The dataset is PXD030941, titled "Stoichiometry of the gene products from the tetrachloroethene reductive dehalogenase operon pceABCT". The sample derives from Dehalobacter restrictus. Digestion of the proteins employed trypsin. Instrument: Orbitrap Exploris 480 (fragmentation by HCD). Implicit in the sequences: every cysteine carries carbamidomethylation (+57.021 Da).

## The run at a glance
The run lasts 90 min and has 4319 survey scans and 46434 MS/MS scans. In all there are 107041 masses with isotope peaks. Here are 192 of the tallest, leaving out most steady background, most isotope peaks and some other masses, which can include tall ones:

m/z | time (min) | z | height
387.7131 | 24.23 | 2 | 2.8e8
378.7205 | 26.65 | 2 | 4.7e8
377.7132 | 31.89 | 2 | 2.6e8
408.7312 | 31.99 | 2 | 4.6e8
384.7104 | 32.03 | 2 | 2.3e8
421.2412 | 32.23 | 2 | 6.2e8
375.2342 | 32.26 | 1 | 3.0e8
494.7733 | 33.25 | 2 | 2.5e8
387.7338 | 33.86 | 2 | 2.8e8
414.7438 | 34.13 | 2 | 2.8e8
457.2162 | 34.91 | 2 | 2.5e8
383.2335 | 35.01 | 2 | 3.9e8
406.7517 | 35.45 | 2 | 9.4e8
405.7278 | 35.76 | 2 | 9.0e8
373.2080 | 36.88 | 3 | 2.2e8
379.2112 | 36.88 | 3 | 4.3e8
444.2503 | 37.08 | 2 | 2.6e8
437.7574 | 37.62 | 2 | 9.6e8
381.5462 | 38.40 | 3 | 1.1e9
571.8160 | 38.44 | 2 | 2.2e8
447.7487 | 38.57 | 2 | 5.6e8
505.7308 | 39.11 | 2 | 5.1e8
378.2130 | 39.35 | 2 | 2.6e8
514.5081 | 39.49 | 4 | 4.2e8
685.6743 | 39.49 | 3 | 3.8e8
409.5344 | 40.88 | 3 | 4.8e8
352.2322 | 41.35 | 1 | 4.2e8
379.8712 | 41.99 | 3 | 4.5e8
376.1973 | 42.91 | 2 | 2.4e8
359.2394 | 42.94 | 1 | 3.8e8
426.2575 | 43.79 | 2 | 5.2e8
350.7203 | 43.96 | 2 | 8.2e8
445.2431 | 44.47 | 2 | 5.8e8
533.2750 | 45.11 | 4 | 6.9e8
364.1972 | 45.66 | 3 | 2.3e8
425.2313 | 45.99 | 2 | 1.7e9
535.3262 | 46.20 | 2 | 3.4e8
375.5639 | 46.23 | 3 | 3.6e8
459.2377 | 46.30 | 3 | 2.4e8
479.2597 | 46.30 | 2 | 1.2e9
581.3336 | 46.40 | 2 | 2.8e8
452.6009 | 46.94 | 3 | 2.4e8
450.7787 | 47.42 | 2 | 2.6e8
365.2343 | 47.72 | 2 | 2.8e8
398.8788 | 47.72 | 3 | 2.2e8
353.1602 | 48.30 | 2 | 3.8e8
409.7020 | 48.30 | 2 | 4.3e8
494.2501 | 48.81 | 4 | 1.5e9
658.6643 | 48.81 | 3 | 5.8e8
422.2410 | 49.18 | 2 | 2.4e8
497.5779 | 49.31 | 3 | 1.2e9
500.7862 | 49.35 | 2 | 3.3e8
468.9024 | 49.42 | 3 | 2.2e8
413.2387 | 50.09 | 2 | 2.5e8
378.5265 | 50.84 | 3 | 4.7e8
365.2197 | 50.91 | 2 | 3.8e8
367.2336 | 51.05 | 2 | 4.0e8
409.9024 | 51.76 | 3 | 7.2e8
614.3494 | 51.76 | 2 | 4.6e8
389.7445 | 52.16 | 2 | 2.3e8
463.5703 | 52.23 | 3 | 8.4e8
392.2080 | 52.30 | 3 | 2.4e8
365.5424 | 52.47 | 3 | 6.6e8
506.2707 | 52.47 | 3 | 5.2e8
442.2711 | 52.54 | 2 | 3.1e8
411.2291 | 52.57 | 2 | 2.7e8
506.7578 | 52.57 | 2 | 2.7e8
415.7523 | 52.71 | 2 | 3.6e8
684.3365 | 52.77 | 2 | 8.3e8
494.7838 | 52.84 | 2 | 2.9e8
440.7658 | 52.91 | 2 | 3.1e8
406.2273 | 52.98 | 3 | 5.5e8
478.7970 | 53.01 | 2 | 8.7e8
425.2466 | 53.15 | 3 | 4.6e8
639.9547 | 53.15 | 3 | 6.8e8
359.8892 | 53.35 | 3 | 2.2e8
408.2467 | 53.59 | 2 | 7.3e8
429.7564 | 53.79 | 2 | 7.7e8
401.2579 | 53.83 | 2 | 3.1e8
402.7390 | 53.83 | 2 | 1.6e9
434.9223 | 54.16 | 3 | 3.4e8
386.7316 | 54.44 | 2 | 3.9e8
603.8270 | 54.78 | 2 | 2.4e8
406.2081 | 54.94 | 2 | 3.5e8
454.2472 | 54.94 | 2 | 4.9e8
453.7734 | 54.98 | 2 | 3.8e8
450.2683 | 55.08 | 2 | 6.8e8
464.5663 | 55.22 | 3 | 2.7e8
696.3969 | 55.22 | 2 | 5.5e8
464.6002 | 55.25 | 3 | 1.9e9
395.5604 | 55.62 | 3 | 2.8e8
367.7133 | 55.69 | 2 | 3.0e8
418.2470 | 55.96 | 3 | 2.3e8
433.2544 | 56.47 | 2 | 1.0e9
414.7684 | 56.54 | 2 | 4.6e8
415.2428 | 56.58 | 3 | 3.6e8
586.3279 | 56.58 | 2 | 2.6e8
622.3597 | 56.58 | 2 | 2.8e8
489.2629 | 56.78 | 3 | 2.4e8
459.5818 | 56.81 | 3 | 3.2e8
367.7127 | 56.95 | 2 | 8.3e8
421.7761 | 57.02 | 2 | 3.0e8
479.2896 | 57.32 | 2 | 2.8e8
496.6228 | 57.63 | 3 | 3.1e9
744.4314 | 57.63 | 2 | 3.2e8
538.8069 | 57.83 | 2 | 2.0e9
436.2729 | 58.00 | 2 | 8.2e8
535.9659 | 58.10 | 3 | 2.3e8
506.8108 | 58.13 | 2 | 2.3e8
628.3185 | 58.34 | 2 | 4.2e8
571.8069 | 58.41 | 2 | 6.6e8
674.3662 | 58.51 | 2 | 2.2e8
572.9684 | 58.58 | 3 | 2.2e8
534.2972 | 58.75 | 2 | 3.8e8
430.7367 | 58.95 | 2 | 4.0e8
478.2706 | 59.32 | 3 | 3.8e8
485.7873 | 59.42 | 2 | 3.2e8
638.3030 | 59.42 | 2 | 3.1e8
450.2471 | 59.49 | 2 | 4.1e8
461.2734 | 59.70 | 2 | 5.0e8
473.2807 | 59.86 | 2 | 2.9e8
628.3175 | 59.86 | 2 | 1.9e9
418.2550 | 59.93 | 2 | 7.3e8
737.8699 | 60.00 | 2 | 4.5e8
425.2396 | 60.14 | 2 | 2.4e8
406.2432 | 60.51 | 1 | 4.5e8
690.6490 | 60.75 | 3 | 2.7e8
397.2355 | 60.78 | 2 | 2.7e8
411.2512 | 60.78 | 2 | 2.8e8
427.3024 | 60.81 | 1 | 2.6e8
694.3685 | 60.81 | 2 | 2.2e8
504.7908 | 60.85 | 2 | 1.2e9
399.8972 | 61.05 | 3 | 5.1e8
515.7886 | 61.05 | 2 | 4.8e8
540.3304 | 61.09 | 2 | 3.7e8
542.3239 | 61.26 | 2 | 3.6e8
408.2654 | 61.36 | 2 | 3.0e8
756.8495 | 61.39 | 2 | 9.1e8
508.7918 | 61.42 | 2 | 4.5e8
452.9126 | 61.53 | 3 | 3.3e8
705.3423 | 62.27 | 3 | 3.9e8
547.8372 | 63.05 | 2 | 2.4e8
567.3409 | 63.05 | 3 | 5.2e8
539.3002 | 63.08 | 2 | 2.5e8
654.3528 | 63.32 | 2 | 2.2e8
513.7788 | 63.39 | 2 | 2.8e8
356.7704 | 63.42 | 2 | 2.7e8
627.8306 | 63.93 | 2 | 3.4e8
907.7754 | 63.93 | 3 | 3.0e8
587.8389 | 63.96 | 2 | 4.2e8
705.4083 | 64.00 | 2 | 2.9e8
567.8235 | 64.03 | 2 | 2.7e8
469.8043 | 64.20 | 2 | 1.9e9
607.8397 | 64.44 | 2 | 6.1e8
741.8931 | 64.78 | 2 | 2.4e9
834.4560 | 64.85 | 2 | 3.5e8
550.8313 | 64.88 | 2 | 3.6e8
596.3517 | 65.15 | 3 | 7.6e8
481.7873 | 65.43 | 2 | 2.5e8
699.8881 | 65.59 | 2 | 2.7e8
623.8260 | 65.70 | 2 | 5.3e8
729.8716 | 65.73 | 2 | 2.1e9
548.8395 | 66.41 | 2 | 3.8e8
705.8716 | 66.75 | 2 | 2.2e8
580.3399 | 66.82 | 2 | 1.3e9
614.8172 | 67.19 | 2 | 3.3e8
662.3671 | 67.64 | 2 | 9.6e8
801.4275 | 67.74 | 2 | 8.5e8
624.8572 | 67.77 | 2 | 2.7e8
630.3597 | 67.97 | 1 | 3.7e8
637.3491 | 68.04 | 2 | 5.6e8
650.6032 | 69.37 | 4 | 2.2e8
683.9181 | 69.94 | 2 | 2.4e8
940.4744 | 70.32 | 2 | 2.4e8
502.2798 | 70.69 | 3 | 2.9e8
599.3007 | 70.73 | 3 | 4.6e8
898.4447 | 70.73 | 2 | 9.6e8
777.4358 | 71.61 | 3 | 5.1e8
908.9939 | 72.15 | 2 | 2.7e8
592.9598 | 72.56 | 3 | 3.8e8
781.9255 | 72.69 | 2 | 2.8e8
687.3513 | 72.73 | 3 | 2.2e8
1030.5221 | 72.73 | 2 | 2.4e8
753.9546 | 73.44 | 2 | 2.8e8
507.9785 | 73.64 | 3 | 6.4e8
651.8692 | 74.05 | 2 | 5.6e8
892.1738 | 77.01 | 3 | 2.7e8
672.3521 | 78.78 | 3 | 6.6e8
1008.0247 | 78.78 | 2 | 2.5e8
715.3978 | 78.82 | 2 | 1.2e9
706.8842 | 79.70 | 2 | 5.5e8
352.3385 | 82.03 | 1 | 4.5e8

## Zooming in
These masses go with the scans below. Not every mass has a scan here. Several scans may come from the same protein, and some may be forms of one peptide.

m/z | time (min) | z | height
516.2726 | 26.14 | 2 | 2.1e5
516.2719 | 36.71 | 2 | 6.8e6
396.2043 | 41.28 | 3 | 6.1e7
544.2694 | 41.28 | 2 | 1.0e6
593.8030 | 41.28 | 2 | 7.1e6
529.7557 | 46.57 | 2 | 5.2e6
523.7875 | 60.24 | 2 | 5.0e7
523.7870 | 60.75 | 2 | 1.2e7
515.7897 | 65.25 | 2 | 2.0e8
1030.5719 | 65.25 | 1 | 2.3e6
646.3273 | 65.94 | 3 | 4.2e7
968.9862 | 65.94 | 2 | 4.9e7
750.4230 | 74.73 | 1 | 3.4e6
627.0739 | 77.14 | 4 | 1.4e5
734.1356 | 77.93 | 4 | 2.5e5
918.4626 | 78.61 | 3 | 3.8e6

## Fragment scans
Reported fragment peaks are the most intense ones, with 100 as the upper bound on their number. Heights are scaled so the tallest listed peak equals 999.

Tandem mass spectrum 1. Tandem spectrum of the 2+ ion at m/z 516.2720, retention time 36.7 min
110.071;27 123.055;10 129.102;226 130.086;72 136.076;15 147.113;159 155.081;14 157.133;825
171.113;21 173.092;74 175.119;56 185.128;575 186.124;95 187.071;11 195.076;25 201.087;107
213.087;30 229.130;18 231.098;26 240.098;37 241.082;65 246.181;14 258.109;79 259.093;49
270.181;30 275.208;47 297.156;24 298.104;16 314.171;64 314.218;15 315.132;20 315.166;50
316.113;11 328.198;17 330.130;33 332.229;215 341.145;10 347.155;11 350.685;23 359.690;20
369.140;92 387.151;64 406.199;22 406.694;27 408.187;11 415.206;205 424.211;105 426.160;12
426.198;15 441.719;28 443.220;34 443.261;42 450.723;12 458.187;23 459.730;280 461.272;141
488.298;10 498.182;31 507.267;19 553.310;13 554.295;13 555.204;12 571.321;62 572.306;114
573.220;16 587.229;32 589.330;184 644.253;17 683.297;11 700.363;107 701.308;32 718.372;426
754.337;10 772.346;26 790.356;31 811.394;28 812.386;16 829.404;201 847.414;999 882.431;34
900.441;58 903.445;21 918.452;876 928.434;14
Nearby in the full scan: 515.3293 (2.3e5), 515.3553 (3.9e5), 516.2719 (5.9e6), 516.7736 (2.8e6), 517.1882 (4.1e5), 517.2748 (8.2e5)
Interpreted peaks:
  147.113 y1
  275.208 y2
  332.229 y3
  461.272 y4
  589.330 y5
  718.372 y6
  359.690 y6^2
  847.414 y7
  424.211 y7^2
  918.452 y8
  459.730 y8^2
  185.128 b2
  314.171 b3
  129.102 y1-H2O
  130.086 y1-NH3
  314.218 y3-H2O
  443.261 y4-H2O
  571.321 y5-H2O
  572.306 y5-NH3
  700.363 y6-H2O
  350.685 y6-H2O^2
  829.404 y7-H2O
  415.206 y7-H2O^2
  900.441 y8-H2O
  450.723 y8-H2O^2
  157.133 a2
  507.267 precursor-H2O^2
  173.092 AE-CO internal
  186.124 GK internal
  187.071 EG internal
  201.087 AE internal
  231.098 EE-CO internal
  240.098 EQ-H2O internal
  241.082 EE-H2O internal
  258.109 EQ internal
  259.093 EE internal
  297.156 EGK-H2O internal
  315.132 QEG internal
  315.166 EGK internal
  330.130 AEE internal
  369.140 EEQ-H2O internal
  387.151 EEQ internal
  458.187 AEEQ internal
Peptide call: LAEEQEGKK - high
Source protein: 4-hydroxy-3-methylbut-2-enyl diphosphate reductase (ispH, A0A857DK34)

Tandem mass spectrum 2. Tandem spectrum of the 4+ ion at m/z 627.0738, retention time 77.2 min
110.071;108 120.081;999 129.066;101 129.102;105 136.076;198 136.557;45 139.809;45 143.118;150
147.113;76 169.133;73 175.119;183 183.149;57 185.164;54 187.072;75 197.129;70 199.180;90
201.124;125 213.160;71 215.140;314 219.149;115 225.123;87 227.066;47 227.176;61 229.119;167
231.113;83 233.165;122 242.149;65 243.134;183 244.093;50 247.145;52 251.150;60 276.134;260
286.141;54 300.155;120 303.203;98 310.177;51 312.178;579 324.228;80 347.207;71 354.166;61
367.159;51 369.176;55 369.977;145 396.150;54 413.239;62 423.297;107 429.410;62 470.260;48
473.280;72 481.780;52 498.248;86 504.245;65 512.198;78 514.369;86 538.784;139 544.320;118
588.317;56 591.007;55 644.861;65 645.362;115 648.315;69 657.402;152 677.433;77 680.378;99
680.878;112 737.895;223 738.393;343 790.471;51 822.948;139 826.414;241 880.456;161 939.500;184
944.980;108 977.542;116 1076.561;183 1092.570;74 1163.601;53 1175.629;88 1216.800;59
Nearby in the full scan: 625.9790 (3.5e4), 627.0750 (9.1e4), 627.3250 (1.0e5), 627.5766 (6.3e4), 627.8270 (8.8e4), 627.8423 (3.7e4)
Interpreted peaks:
  175.119 y1
  312.178 y2
  826.414 y7
  939.500 y8
  1076.561 y9
  538.784 y9^2
  1175.629 y10
  588.317 y10^2
  644.861 y11^2
  680.378 y12^2
  737.895 y13^2
  822.948 y15^2
  880.456 y16^2
  944.980 y17^2
  129.066 b2
  276.134 b3
  504.245 b5
  185.164 LV-CO internal
  187.072 DA internal
  201.124 IS internal
  213.160 LV internal
  215.140 EL-CO internal
  219.149 FV-CO internal
  225.123 EL-H2O internal
  229.119 VE internal
  242.149 QL internal
  243.134 EL internal
  247.145 FV internal
  251.150 HI internal
  286.141 DGI internal
  300.155 IDA internal
  413.239 IDAL internal
  110.071 immonium H
  120.081 immonium F
  680.878 y12^2 M+1
  738.393 y13^2 M+1
Peptide call: GAFVELEDGIDALVHISQLADHR - high
Source protein: 4-hydroxy-3-methylbut-2-enyl diphosphate reductase (ispH, A0A857DK34)

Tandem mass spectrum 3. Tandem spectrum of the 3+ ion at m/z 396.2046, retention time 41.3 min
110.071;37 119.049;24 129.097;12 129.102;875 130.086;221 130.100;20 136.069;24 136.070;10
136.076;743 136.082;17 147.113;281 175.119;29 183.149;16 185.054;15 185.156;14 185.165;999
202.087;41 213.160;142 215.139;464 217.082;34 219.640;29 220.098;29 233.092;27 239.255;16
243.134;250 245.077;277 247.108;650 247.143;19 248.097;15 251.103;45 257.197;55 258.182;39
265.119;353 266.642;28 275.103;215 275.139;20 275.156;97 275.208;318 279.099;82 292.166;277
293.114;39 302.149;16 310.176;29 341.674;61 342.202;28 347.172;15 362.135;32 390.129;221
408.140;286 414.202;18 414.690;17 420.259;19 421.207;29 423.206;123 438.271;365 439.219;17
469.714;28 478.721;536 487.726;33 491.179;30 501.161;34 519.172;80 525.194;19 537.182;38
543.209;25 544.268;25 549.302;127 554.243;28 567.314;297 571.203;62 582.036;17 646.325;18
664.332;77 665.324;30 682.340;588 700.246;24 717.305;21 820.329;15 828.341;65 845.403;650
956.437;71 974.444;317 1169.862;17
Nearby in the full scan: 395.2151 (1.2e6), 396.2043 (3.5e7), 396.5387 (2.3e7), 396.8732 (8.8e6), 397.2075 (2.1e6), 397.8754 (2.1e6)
Interpreted peaks:
  147.113 y1
  275.208 y2
  438.271 y3
  219.640 y3^2
  567.314 y4
  682.340 y5
  341.674 y5^2
  845.403 y6
  423.206 y6^2
  974.444 y7
  487.726 y7^2
  544.268 y8^2
  213.160 b2
  342.202 b3
  129.102 y1-H2O
  130.086 y1-NH3
  257.197 y2-H2O
  258.182 y2-NH3
  420.259 y3-H2O
  549.302 y4-H2O
  275.156 y4-H2O^2
  664.332 y5-H2O
  414.202 y6-H2O^2
  414.690 y6-NH3^2
  956.437 y7-H2O
  478.721 y7-H2O^2
  185.165 a2
  215.139 IE-CO internal
  217.082 DE-CO internal
  243.134 IE internal
  245.077 DE internal
  251.103 YD-CO internal
  265.119 EY-CO internal
  275.103 EY-H2O internal
  279.099 YD internal
  292.166 YK internal
  293.114 EY internal
  390.129 EYD-H2O internal
  408.140 EYD internal
  421.207 EYK internal
  537.182 EYDE internal
  571.203 YDEY internal
  136.076 immonium Y
Peptide call: VIEYDEYKK - high
Source protein: 4-hydroxy-3-methylbut-2-enyl diphosphate reductase (ispH, A0A857DK34)

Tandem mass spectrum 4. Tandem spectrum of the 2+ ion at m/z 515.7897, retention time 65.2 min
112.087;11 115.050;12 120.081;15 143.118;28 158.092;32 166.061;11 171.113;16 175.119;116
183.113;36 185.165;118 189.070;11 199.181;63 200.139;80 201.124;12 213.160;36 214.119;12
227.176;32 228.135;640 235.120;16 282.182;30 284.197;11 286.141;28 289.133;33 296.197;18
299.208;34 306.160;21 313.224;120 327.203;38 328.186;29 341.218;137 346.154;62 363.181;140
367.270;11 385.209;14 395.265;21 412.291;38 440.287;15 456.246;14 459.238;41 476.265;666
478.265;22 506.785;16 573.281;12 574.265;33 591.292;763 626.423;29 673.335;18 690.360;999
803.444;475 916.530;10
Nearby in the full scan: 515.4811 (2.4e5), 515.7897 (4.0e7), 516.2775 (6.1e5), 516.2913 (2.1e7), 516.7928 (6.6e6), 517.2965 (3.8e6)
Interpreted peaks:
  175.119 y1
  306.160 y2
  363.181 y3
  476.265 y4
  591.292 y5
  690.360 y6
  803.444 y7
  916.530 y8
  115.050 b2
  228.135 b3
  341.218 b4
  440.287 b5
  158.092 y1-NH3
  289.133 y2-NH3
  346.154 y3-NH3
  459.238 y4-NH3
  573.281 y5-H2O
  574.265 y5-NH3
  673.335 y6-NH3
  200.139 a3
  313.224 a4
  412.291 a5
  506.785 precursor-H2O^2
  143.118 GL-CO internal
  171.113 GL internal
  185.165 LV-CO internal
  189.070 GM internal
  199.181 LL-CO internal
  213.160 LV internal
  227.176 LL internal
  284.197 GLL internal
  286.141 DLG internal
  328.186 LVD internal
  385.209 VDLG internal
  112.087 immonium R-NH3
Peptide call: GGLLVDLGMR - high
Source protein: 4-hydroxy-3-methylbut-2-enyl diphosphate reductase (ispH, A0A857DK34)

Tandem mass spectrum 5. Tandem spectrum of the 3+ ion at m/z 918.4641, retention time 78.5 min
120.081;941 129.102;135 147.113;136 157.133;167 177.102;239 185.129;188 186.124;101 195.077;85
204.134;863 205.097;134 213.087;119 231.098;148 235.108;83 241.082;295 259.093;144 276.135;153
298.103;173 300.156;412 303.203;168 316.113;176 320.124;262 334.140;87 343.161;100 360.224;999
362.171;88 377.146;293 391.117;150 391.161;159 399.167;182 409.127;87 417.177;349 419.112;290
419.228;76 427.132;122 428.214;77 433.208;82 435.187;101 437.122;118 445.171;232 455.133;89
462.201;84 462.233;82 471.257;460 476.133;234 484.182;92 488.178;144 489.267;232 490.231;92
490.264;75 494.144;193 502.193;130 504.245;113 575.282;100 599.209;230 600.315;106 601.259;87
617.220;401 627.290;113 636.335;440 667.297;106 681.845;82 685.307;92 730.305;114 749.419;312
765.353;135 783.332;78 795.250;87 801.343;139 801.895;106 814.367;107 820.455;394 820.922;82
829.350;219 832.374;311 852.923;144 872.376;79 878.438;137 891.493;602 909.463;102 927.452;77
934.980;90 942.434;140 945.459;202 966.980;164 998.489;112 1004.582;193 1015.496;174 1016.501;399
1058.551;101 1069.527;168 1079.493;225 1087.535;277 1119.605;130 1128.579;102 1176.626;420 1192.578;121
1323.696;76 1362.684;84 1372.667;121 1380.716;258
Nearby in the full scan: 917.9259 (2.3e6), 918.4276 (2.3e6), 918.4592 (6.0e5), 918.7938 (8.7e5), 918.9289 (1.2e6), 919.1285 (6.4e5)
Interpreted peaks:
  627.290 y5
  829.350 y7
  942.434 y8
  1079.493 y9
  1192.578 y10
  1362.684 y12
  681.845 y12^2
  852.923 y16^2
  909.463 y17^2
  966.980 y18^2
  185.129 b2
  300.156 b3
  504.245 b5
  575.282 b6
  765.353 y7-CH4SO
  878.438 y8-CH4SO
  1015.496 y9-CH4SO
  1128.579 y10-CH4SO
  820.922 y16-CH4SO^2
  934.980 y18-CH4SO^2
  157.133 a2
  120.081 immonium F
Peptide call: LADFGAFVDLGGIDGLLHISDM(ox)AFSR - fairly high
Source protein: 4-hydroxy-3-methylbut-2-enyl diphosphate reductase (ispH, A0A857DK34)

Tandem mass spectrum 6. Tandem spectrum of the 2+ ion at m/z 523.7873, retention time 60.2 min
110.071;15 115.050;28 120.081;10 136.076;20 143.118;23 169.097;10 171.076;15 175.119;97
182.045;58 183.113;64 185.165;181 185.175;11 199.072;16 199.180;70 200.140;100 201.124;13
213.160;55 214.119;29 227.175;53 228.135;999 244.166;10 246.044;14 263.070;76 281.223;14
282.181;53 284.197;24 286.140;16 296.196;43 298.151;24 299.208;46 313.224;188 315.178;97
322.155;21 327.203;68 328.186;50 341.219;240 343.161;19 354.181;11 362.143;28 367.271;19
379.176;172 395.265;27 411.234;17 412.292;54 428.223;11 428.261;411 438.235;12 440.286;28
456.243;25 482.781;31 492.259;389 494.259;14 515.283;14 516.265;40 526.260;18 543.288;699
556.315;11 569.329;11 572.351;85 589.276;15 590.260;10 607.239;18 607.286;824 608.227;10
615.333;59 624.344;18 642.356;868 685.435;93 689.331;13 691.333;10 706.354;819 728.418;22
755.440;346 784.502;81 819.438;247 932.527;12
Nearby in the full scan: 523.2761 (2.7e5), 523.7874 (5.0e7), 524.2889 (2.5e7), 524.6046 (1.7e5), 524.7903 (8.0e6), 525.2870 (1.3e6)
Compared with scan 4, this peptide measures about 16.00 Da heavier. Shared peaks include scan 4's b2, b3, b4, b5 and y1. Shifted by that mass: that scan's y2 to 322.155, y3 to 379.176, y4 to 492.259, y5 to 607.286, y6 to 706.354.
Interpreted peaks:
  175.119 y1
  322.155 y2
  379.176 y3
  492.259 y4
  607.286 y5
  706.354 y6
  819.438 y7
  932.527 y8
  115.050 b2
  228.135 b3
  341.219 b4
  440.286 b5
  315.178 y3-CH4SO
  428.261 y4-CH4SO
  543.288 y5-CH4SO
  589.276 y5-H2O
  590.260 y5-NH3
  642.356 y6-CH4SO
  689.331 y6-NH3
  755.440 y7-CH4SO
  200.140 a3
  313.224 a4
  412.292 a5
  185.165 LV-CO internal
  199.180 LL-CO internal
  213.160 LV internal
  227.175 LL internal
  284.197 GLL internal
  286.140 DLG internal
  328.186 LVD internal
Peptide call: GGLLVDLGM(ox)R - high
Source protein: 4-hydroxy-3-methylbut-2-enyl diphosphate reductase (ispH, A0A857DK34)

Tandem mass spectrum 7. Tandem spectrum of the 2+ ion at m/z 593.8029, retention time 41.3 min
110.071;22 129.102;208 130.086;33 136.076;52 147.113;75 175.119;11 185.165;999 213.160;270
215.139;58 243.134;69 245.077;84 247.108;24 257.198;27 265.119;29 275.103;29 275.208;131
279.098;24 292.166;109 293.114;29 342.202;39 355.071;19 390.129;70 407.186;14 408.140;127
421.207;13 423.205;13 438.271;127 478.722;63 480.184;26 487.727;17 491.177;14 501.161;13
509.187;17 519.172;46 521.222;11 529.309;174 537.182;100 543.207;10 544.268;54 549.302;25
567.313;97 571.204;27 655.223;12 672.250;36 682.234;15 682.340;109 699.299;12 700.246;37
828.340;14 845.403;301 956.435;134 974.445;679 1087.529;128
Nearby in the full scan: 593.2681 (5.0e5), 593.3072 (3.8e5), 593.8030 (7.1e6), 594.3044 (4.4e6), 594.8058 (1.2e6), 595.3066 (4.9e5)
Same neutral mass as scan 3, at another charge and at about the same time. The peaks in common include scan 3's y3, y4, y5, y6, y6^2, y7, y7^2 and y8^2.
Interpreted peaks:
  147.113 y1
  275.208 y2
  438.271 y3
  567.313 y4
  682.340 y5
  845.403 y6
  423.205 y6^2
  974.445 y7
  487.727 y7^2
  1087.529 y8
  544.268 y8^2
  213.160 b2
  342.202 b3
  129.102 y1-H2O
  130.086 y1-NH3
  257.198 y2-H2O
  549.302 y4-H2O
  956.435 y7-H2O
  478.722 y7-H2O^2
  185.165 a2
  215.139 IE-CO internal
  243.134 IE internal
  245.077 DE internal
  265.119 EY-CO internal
  275.103 EY-H2O internal
  279.098 YD internal
  292.166 YK internal
  293.114 EY internal
  390.129 EYD-H2O internal
  408.140 EYD internal
  421.207 EYK internal
  521.222 IEYD internal
  537.182 EYDE internal
  571.204 YDEY internal
  136.076 immonium Y
Peptide call: VIEYDEYKK - high
Source protein: 4-hydroxy-3-methylbut-2-enyl diphosphate reductase (ispH, A0A857DK34)

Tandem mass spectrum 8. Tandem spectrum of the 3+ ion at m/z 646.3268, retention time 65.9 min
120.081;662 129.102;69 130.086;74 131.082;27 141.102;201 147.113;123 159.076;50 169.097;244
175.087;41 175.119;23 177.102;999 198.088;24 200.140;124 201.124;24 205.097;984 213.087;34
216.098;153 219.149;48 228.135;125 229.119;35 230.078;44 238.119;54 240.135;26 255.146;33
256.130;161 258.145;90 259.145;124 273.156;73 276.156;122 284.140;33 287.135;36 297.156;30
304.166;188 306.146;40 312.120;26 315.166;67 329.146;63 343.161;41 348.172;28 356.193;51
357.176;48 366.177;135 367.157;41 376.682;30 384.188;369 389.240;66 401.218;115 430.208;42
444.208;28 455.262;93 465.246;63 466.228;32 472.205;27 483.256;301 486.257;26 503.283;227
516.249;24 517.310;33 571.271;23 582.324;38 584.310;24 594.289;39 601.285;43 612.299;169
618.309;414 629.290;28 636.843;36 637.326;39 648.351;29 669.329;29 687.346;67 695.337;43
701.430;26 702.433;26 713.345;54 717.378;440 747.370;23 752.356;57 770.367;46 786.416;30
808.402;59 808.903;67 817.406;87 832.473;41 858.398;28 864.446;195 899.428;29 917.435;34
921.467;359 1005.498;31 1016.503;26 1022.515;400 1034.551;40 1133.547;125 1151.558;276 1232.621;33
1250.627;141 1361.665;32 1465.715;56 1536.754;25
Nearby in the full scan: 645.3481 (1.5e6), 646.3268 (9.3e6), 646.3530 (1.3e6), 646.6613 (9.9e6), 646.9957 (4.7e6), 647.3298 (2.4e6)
Interpreted peaks:
  147.113 y1
  276.156 y2
  389.240 y3
  503.283 y4
  618.309 y5
  717.378 y6
  864.446 y7
  921.467 y8
  1022.515 y9
  1151.558 y10
  1250.627 y11
  1465.715 y13
  1536.754 y14
  817.406 y15^2
  205.097 b2
  304.166 b3
  401.218 b4
  687.346 b7
  786.416 b8
  1016.503 b10
  129.102 y1-H2O
  130.086 y1-NH3
  258.145 y2-H2O
  486.257 y4-NH3
  601.285 y5-NH3
  1005.498 y9-NH3
  1133.547 y10-H2O
  1232.621 y11-H2O
  1361.665 y12-NH3
  808.402 y15-H2O^2
  669.329 b7-H2O
  177.102 a2
  131.082 AS-CO internal
  141.102 PA-CO internal
  159.076 AS internal
  169.097 PA internal
  198.088 SQ-H2O internal
  200.140 QV-CO internal
  201.124 VE-CO internal
  216.098 SQ internal
  228.135 QV internal
  229.119 VE internal
  230.078 DN internal
  238.119 PAS-H2O internal
  256.130 PAS internal
  287.135 ASQ internal
  297.156 SQV-H2O internal
  306.146 TGF internal
  315.166 SQV internal
  329.146 VDN internal
  343.161 DNL internal
  357.176 QVE internal
  384.188 PASQ internal
  444.208 SQVE internal
  472.205 DNLE internal
  483.256 PASQV internal
  612.299 PASQVE internal
  120.081 immonium F
  808.903 y15-H2O^2 M+1
Peptide call: GFVPASQVETGFVDNLEK - high
Source protein: 4-hydroxy-3-methylbut-2-enyl diphosphate reductase (ispH, A0A857DK34)

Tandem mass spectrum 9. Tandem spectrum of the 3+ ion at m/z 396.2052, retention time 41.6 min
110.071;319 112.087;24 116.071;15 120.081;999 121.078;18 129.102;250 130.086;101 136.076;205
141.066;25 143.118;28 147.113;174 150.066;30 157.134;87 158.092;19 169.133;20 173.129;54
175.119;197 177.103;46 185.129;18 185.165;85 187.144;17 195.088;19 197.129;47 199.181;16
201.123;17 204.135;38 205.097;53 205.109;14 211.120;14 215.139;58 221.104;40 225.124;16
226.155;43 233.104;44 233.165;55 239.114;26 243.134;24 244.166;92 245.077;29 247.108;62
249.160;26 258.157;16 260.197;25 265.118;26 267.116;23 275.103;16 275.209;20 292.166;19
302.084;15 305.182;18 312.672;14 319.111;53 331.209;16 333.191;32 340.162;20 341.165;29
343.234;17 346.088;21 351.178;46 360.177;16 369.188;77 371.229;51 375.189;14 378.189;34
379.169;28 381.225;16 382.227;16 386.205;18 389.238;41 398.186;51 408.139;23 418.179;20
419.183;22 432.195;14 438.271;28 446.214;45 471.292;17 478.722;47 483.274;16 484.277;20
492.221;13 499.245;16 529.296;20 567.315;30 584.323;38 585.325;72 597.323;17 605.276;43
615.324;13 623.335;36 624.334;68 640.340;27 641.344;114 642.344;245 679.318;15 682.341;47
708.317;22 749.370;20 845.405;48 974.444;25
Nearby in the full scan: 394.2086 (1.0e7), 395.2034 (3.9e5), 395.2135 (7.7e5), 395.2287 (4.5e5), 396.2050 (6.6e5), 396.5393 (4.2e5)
Same precursor as scan 3 and at about the same time. The peaks in common include that scan's y1, y2, y3, y4, y5, y6 and y7.
Interpreted peaks:
  147.113 y1
  275.209 y2
  438.271 y3
  567.315 y4
  682.341 y5
  845.405 y6
  974.444 y7
  129.102 y1-H2O
  130.086 y1-NH3
  478.722 y7-H2O^2
  185.165 a2
  136.076 immonium Y
Peptide call: VIEYDEYKK - fairly high
Source protein: 4-hydroxy-3-methylbut-2-enyl diphosphate reductase (ispH, A0A857DK34)

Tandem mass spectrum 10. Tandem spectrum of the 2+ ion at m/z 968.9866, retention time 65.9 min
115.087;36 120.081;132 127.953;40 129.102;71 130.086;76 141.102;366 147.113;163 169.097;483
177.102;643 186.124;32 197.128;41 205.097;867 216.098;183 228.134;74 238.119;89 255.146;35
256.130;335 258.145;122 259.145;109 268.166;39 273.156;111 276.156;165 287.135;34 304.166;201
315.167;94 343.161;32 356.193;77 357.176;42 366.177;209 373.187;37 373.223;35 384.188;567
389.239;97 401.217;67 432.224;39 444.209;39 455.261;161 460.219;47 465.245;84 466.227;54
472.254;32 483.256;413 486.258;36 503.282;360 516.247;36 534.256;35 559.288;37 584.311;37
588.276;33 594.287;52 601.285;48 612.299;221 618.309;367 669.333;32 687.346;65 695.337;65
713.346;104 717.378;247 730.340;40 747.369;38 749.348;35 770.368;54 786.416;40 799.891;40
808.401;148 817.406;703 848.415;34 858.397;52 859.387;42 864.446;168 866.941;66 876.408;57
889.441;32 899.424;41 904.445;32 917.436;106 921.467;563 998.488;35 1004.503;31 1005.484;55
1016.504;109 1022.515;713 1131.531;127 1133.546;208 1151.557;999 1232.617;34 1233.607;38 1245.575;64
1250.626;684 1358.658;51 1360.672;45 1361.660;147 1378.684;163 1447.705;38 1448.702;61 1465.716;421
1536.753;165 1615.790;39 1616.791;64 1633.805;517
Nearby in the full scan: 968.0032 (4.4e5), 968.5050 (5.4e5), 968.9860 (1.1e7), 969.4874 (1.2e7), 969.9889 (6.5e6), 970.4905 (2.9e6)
The same neutral mass as scan 8, at another charge and at about the same time. Recurring here: that scan's y7, y8, y9, y10, y11, y13, y14 and y15^2.
Interpreted peaks:
  147.113 y1
  276.156 y2
  389.239 y3
  503.282 y4
  618.309 y5
  717.378 y6
  864.446 y7
  921.467 y8
  1022.515 y9
  1151.557 y10
  1250.626 y11
  1378.684 y12
  1465.716 y13
  1536.753 y14
  1633.805 y15
  817.406 y15^2
  866.941 y16^2
  205.097 b2
  304.166 b3
  401.217 b4
  472.254 b5
  559.288 b6
  687.346 b7
  786.416 b8
  1016.504 b10
  129.102 y1-H2O
  130.086 y1-NH3
  258.145 y2-H2O
  486.258 y4-NH3
  601.285 y5-NH3
  904.445 y8-NH3
  1004.503 y9-H2O
  1005.484 y9-NH3
  1133.546 y10-H2O
  1232.617 y11-H2O
  1233.607 y11-NH3
  1360.672 y12-H2O
  1361.660 y12-NH3
  1447.705 y13-H2O
  1448.702 y13-NH3
  1615.790 y15-H2O
  1616.791 y15-NH3
  808.401 y15-H2O^2
  669.333 b7-H2O
  998.488 b10-H2O
  177.102 a2
  373.223 a4
  141.102 PA-CO internal
  169.097 PA internal
  197.128 VP internal
  216.098 SQ internal
  228.134 QV internal
  238.119 PAS-H2O internal
  256.130 PAS internal
  268.166 VPA internal
  287.135 ASQ internal
  315.167 SQV internal
  343.161 DNL internal
  357.176 QVE internal
  384.188 PASQ internal
  444.209 SQVE internal
  483.256 PASQV internal
  612.299 PASQVE internal
  120.081 immonium F
Peptide call: GFVPASQVETGFVDNLEK - high
Source protein: 4-hydroxy-3-methylbut-2-enyl diphosphate reductase (ispH, A0A857DK34)

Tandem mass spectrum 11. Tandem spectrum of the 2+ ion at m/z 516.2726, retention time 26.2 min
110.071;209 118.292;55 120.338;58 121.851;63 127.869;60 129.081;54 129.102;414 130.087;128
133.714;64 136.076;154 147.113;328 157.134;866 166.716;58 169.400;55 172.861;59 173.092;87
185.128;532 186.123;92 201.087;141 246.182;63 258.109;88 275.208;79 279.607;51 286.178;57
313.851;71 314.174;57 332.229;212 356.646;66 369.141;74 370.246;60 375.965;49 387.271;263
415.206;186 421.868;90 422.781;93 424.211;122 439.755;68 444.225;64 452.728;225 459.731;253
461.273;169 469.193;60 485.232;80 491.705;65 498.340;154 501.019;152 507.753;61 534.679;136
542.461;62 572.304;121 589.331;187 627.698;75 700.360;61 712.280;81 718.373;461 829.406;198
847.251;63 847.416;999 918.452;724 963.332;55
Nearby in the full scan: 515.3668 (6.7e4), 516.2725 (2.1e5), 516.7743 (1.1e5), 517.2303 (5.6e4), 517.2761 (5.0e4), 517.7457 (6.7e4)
The same precursor as scan 1, but 11 min earlier. The peaks in common include that scan's y3, y4, y5, y6, y7, y7^2, y8 and y8^2.
Interpreted peaks:
  147.113 y1
  275.208 y2
  332.229 y3
  461.273 y4
  589.331 y5
  718.373 y6
  847.416 y7
  424.211 y7^2
  918.452 y8
  459.731 y8^2
  185.128 b2
  314.174 b3
  129.102 y1-H2O
  130.087 y1-NH3
  572.304 y5-NH3
  700.360 y6-H2O
  829.406 y7-H2O
  415.206 y7-H2O^2
  157.134 a2
  286.178 a3
  173.092 AE-CO internal
  186.123 GK internal
  201.087 AE internal
  258.109 EQ internal
Peptide call: LAEEQEGKK - high
Source protein: 4-hydroxy-3-methylbut-2-enyl diphosphate reductase (ispH, A0A857DK34)

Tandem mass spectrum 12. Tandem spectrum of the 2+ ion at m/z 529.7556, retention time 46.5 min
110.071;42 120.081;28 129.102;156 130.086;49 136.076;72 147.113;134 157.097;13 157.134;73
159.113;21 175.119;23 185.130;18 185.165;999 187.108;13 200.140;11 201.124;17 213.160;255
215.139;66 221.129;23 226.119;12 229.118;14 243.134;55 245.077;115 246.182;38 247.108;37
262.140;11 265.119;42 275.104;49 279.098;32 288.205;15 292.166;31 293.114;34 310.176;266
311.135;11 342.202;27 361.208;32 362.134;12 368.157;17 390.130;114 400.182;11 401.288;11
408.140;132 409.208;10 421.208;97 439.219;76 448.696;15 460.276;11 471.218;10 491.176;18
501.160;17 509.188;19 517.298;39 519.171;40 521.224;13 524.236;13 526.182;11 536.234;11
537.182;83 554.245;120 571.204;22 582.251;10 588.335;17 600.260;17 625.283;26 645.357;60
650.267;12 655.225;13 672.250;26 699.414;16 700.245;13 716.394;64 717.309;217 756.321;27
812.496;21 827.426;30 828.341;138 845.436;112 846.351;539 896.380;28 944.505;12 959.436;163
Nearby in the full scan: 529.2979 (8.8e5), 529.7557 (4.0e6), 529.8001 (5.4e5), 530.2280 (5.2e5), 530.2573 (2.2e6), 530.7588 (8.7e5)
Relative to scan 7, the neutral mass is about 128.09 Da lighter. The peaks in common include that scan's b2, b3 and y1. Moved by the same mass: scan 7's y3 to 310.176 (y2 here), y4 to 439.219 (y3 here), y5 to 554.245 (y4 here), y6 to 717.309 (y5 here), y7 to 846.351 (y6 here).
Interpreted peaks:
  147.113 y1
  310.176 y2
  439.219 y3
  554.245 y4
  717.309 y5
  846.351 y6
  959.436 y7
  213.160 b2
  342.202 b3
  129.102 y1-H2O
  130.086 y1-NH3
  292.166 y2-H2O
  421.208 y3-H2O
  536.234 y4-H2O
  828.341 y6-H2O
  471.218 y7-H2O^2
  185.165 a2
  215.139 IE-CO internal
  243.134 IE internal
  245.077 DE internal
  265.119 EY-CO internal
  275.104 EY-H2O internal
  279.098 YD internal
  293.114 EY internal
  390.130 EYD-H2O internal
  408.140 EYD internal
  521.224 IEYD internal
  537.182 EYDE internal
  571.204 YDEY internal
  136.076 immonium Y
Peptide call: VIEYDEYK - high
Source protein: 4-hydroxy-3-methylbut-2-enyl diphosphate reductase (ispH, A0A857DK34)
Further peaks fit a co-eluting peptide: LVEAGAGVDVK, 2+, precursor 529.30. Ions: y2 246.182, y3 361.208, y4 460.276, y5 517.298, y6 588.335, y7 645.357, y8 716.394, y9 845.436, y10 944.505

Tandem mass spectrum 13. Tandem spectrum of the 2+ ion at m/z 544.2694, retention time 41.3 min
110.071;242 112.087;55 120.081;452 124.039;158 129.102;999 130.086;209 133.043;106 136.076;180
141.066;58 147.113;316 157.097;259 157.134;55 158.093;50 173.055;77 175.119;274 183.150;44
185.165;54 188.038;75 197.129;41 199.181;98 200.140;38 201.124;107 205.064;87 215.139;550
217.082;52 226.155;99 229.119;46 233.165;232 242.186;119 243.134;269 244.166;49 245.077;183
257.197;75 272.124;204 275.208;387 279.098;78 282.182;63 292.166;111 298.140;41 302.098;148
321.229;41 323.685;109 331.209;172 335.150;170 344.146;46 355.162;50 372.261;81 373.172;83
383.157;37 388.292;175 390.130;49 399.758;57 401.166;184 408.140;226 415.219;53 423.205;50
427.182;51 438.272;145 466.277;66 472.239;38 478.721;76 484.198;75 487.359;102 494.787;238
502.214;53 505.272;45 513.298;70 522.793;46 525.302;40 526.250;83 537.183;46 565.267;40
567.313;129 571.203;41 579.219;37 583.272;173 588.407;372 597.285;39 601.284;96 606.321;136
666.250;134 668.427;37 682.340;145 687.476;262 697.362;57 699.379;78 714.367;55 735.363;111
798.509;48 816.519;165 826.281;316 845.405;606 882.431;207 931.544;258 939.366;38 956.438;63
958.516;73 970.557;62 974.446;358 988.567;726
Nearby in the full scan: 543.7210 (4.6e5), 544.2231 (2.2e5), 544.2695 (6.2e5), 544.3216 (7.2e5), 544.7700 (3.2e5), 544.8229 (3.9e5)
Against scan 7, this peptide measures about 99.07 Da lighter. The two peak together, so the shorter may have broken off the longer in the ion source. Recurring here: that scan's y1, y2, y3, y4, y5, y6, y6^2 and y7. Moved by the same mass: scan 7's b3 to 243.134 (b2 here).
Interpreted peaks:
  147.113 y1
  275.208 y2
  438.272 y3
  567.313 y4
  682.340 y5
  845.405 y6
  423.205 y6^2
  974.446 y7
  243.134 b2
  129.102 y1-H2O
  130.086 y1-NH3
  257.197 y2-H2O
  956.438 y7-H2O
  478.721 y7-H2O^2
  215.139 a2
  390.130 EYD-H2O internal
  408.140 EYD internal
  537.183 EYDE internal
  571.203 YDEY internal
  136.076 immonium Y
Peptide call: IEYDEYKK - high
Source protein: 4-hydroxy-3-methylbut-2-enyl diphosphate reductase (ispH, A0A857DK34)

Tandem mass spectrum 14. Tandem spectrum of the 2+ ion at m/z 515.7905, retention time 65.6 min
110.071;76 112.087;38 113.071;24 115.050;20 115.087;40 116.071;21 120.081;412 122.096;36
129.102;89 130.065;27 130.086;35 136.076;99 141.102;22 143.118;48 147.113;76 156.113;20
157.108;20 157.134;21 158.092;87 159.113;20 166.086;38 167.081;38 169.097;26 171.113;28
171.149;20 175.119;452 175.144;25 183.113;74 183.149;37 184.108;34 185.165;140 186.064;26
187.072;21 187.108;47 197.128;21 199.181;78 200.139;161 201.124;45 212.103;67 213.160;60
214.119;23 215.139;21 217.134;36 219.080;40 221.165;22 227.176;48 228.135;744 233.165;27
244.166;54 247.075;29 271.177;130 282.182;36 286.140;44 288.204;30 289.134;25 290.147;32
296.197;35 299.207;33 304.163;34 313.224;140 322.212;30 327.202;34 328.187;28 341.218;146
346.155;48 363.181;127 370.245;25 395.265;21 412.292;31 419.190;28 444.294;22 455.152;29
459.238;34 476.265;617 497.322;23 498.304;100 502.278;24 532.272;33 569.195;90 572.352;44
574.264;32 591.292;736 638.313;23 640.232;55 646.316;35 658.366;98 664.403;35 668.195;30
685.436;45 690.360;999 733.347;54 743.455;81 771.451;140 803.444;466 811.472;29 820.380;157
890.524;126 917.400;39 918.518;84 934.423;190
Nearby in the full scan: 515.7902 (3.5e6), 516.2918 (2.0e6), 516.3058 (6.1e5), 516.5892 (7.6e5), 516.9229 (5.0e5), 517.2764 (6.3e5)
Same precursor as scan 4 and at about the same time. The peaks in common include scan 4's b3, b4, y1, y3, y4, y5, y6 and y7.
Interpreted peaks:
  175.119 y1
  363.181 y3
  476.265 y4
  591.292 y5
  690.360 y6
  803.444 y7
  115.050 b2
  228.135 b3
  341.218 b4
  157.108 y1-H2O
  158.092 y1-NH3
  289.134 y2-NH3
  346.155 y3-NH3
  459.238 y4-NH3
  574.264 y5-NH3
  200.139 a3
  313.224 a4
  143.118 GL-CO internal
  171.113 GL internal
  185.165 LV-CO internal
  199.181 LL-CO internal
  213.160 LV internal
  227.176 LL internal
  286.140 DLG internal
  328.187 LVD internal
  112.087 immonium R-NH3
Peptide call: GGLLVDLGMR - high
Source protein: 4-hydroxy-3-methylbut-2-enyl diphosphate reductase (ispH, A0A857DK34)

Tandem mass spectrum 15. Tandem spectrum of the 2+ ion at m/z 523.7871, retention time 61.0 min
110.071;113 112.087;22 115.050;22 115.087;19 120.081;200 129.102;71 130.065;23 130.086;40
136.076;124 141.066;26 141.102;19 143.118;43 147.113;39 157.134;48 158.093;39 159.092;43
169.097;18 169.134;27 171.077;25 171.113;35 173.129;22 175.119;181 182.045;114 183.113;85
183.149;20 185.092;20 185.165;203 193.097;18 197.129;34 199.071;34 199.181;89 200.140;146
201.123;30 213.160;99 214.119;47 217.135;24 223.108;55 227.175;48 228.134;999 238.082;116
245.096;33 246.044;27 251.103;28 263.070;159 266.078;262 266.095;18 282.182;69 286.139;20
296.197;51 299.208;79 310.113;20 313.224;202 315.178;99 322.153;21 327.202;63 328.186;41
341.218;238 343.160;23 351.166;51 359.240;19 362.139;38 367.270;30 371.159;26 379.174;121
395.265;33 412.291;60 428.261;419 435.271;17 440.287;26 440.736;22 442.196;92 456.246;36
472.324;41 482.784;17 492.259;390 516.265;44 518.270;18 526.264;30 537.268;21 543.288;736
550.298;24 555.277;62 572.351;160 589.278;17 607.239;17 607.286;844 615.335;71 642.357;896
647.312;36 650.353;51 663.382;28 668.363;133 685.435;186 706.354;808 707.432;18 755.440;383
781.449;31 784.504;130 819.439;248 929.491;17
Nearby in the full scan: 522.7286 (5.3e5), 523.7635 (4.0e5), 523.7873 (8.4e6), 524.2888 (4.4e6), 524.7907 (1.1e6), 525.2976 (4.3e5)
Same precursor as scan 6. The peaks in common include that scan's b5, y1, y2, y3, y4, y5, y6 and y7.
Interpreted peaks:
  175.119 y1
  322.153 y2
  379.174 y3
  492.259 y4
  607.286 y5
  706.354 y6
  819.439 y7
  115.050 b2
  228.134 b3
  341.218 b4
  440.287 b5
  158.093 y1-NH3
  315.178 y3-CH4SO
  428.261 y4-CH4SO
  543.288 y5-CH4SO
  589.278 y5-H2O
  642.357 y6-CH4SO
  755.440 y7-CH4SO
  200.140 a3
  313.224 a4
  412.291 a5
  286.139 DLG internal
  328.186 LVD internal
  112.087 immonium R-NH3
Peptide call: GGLLVDLGM(ox)R - high
Source protein: 4-hydroxy-3-methylbut-2-enyl diphosphate reductase (ispH, A0A857DK34)

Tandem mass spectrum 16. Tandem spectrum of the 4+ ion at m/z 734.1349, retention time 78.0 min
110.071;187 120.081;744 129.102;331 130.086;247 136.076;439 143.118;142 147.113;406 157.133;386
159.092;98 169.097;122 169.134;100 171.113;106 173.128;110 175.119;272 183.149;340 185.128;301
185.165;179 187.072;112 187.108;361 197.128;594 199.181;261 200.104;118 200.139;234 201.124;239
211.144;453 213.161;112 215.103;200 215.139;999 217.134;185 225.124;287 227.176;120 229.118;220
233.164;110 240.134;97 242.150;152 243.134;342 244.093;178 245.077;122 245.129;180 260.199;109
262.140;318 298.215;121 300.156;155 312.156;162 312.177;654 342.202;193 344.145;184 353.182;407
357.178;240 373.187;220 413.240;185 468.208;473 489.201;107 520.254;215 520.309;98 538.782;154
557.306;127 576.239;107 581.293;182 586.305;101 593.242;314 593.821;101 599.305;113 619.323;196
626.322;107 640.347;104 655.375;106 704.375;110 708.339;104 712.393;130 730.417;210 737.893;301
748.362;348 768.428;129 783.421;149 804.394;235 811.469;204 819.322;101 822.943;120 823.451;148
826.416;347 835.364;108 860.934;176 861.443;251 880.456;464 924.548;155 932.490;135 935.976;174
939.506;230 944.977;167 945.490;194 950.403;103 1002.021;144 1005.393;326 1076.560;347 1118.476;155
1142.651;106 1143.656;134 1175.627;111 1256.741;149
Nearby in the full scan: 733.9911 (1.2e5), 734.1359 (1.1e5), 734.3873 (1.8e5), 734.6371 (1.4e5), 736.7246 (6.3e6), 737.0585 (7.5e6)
Against scan 2, this peptide measures about 428.24 Da heavier. Shared peaks include that scan's y8, y9, y9^2, y10, y13^2, y15^2, y16^2 and y17^2. Moved by the same mass: that scan's b2 to 557.306 (b6 here), b3 to 704.375 (b7 here), b5 to 932.490 (b9 here).
Interpreted peaks:
  175.119 y1
  312.177 y2
  826.416 y7
  939.506 y8
  1076.560 y9
  538.782 y9^2
  1175.627 y10
  737.893 y13^2
  822.943 y15^2
  880.456 y16^2
  944.977 y17^2
  185.128 b2
  557.306 b6
  704.375 b7
  932.490 b9
  935.976 y17-H2O^2
  157.133 a2
  300.156 IDA internal
  342.202 VEL internal
  357.178 GIDA internal
  373.187 APFG internal
  413.240 IDAL internal
  520.254 PFGAF internal
  619.323 PFGAFV internal
  110.071 immonium H
  120.081 immonium F
  823.451 y15^2 M+1
Peptide call: IAPFGAFVELEDGIDALVHISQLADHR - high
Source protein: 4-hydroxy-3-methylbut-2-enyl diphosphate reductase (ispH, A0A857DK34)

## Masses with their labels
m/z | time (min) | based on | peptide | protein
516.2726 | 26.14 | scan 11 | LAEEQEGKK | ispH
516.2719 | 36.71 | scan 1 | LAEEQEGKK | ispH
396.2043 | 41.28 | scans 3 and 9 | VIEYDEYKK | ispH
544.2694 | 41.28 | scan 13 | IEYDEYKK | ispH
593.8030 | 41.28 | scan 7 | VIEYDEYKK | ispH
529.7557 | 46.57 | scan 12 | VIEYDEYK | ispH
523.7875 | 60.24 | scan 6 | GGLLVDLGM(ox)R | ispH
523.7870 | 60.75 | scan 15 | GGLLVDLGM(ox)R | ispH
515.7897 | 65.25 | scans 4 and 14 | GGLLVDLGMR | ispH
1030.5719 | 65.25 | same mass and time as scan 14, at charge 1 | GGLLVDLGMR | ispH
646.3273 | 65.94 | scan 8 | GFVPASQVETGFVDNLEK | ispH
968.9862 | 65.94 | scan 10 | GFVPASQVETGFVDNLEK | ispH
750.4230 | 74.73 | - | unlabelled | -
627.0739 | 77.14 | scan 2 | GAFVELEDGIDALVHISQLADHR | ispH
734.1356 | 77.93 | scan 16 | IAPFGAFVELEDGIDALVHISQLADHR | ispH
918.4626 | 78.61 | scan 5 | LADFGAFVDLGGIDGLLHISDM(ox)AFSR | ispH

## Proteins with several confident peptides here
- Scans 1, 2, 3, 4, 5, 6, 7, 8, 9, 10, 11, 12, 13, 14, 15 and 16: 9 peptides of 4-hydroxy-3-methylbut-2-enyl diphosphate reductase (ispH, A0A857DK34). These scans cover residues 411-438, 448-456, 466-474, 494-519 and 579-605 of its 681 residues.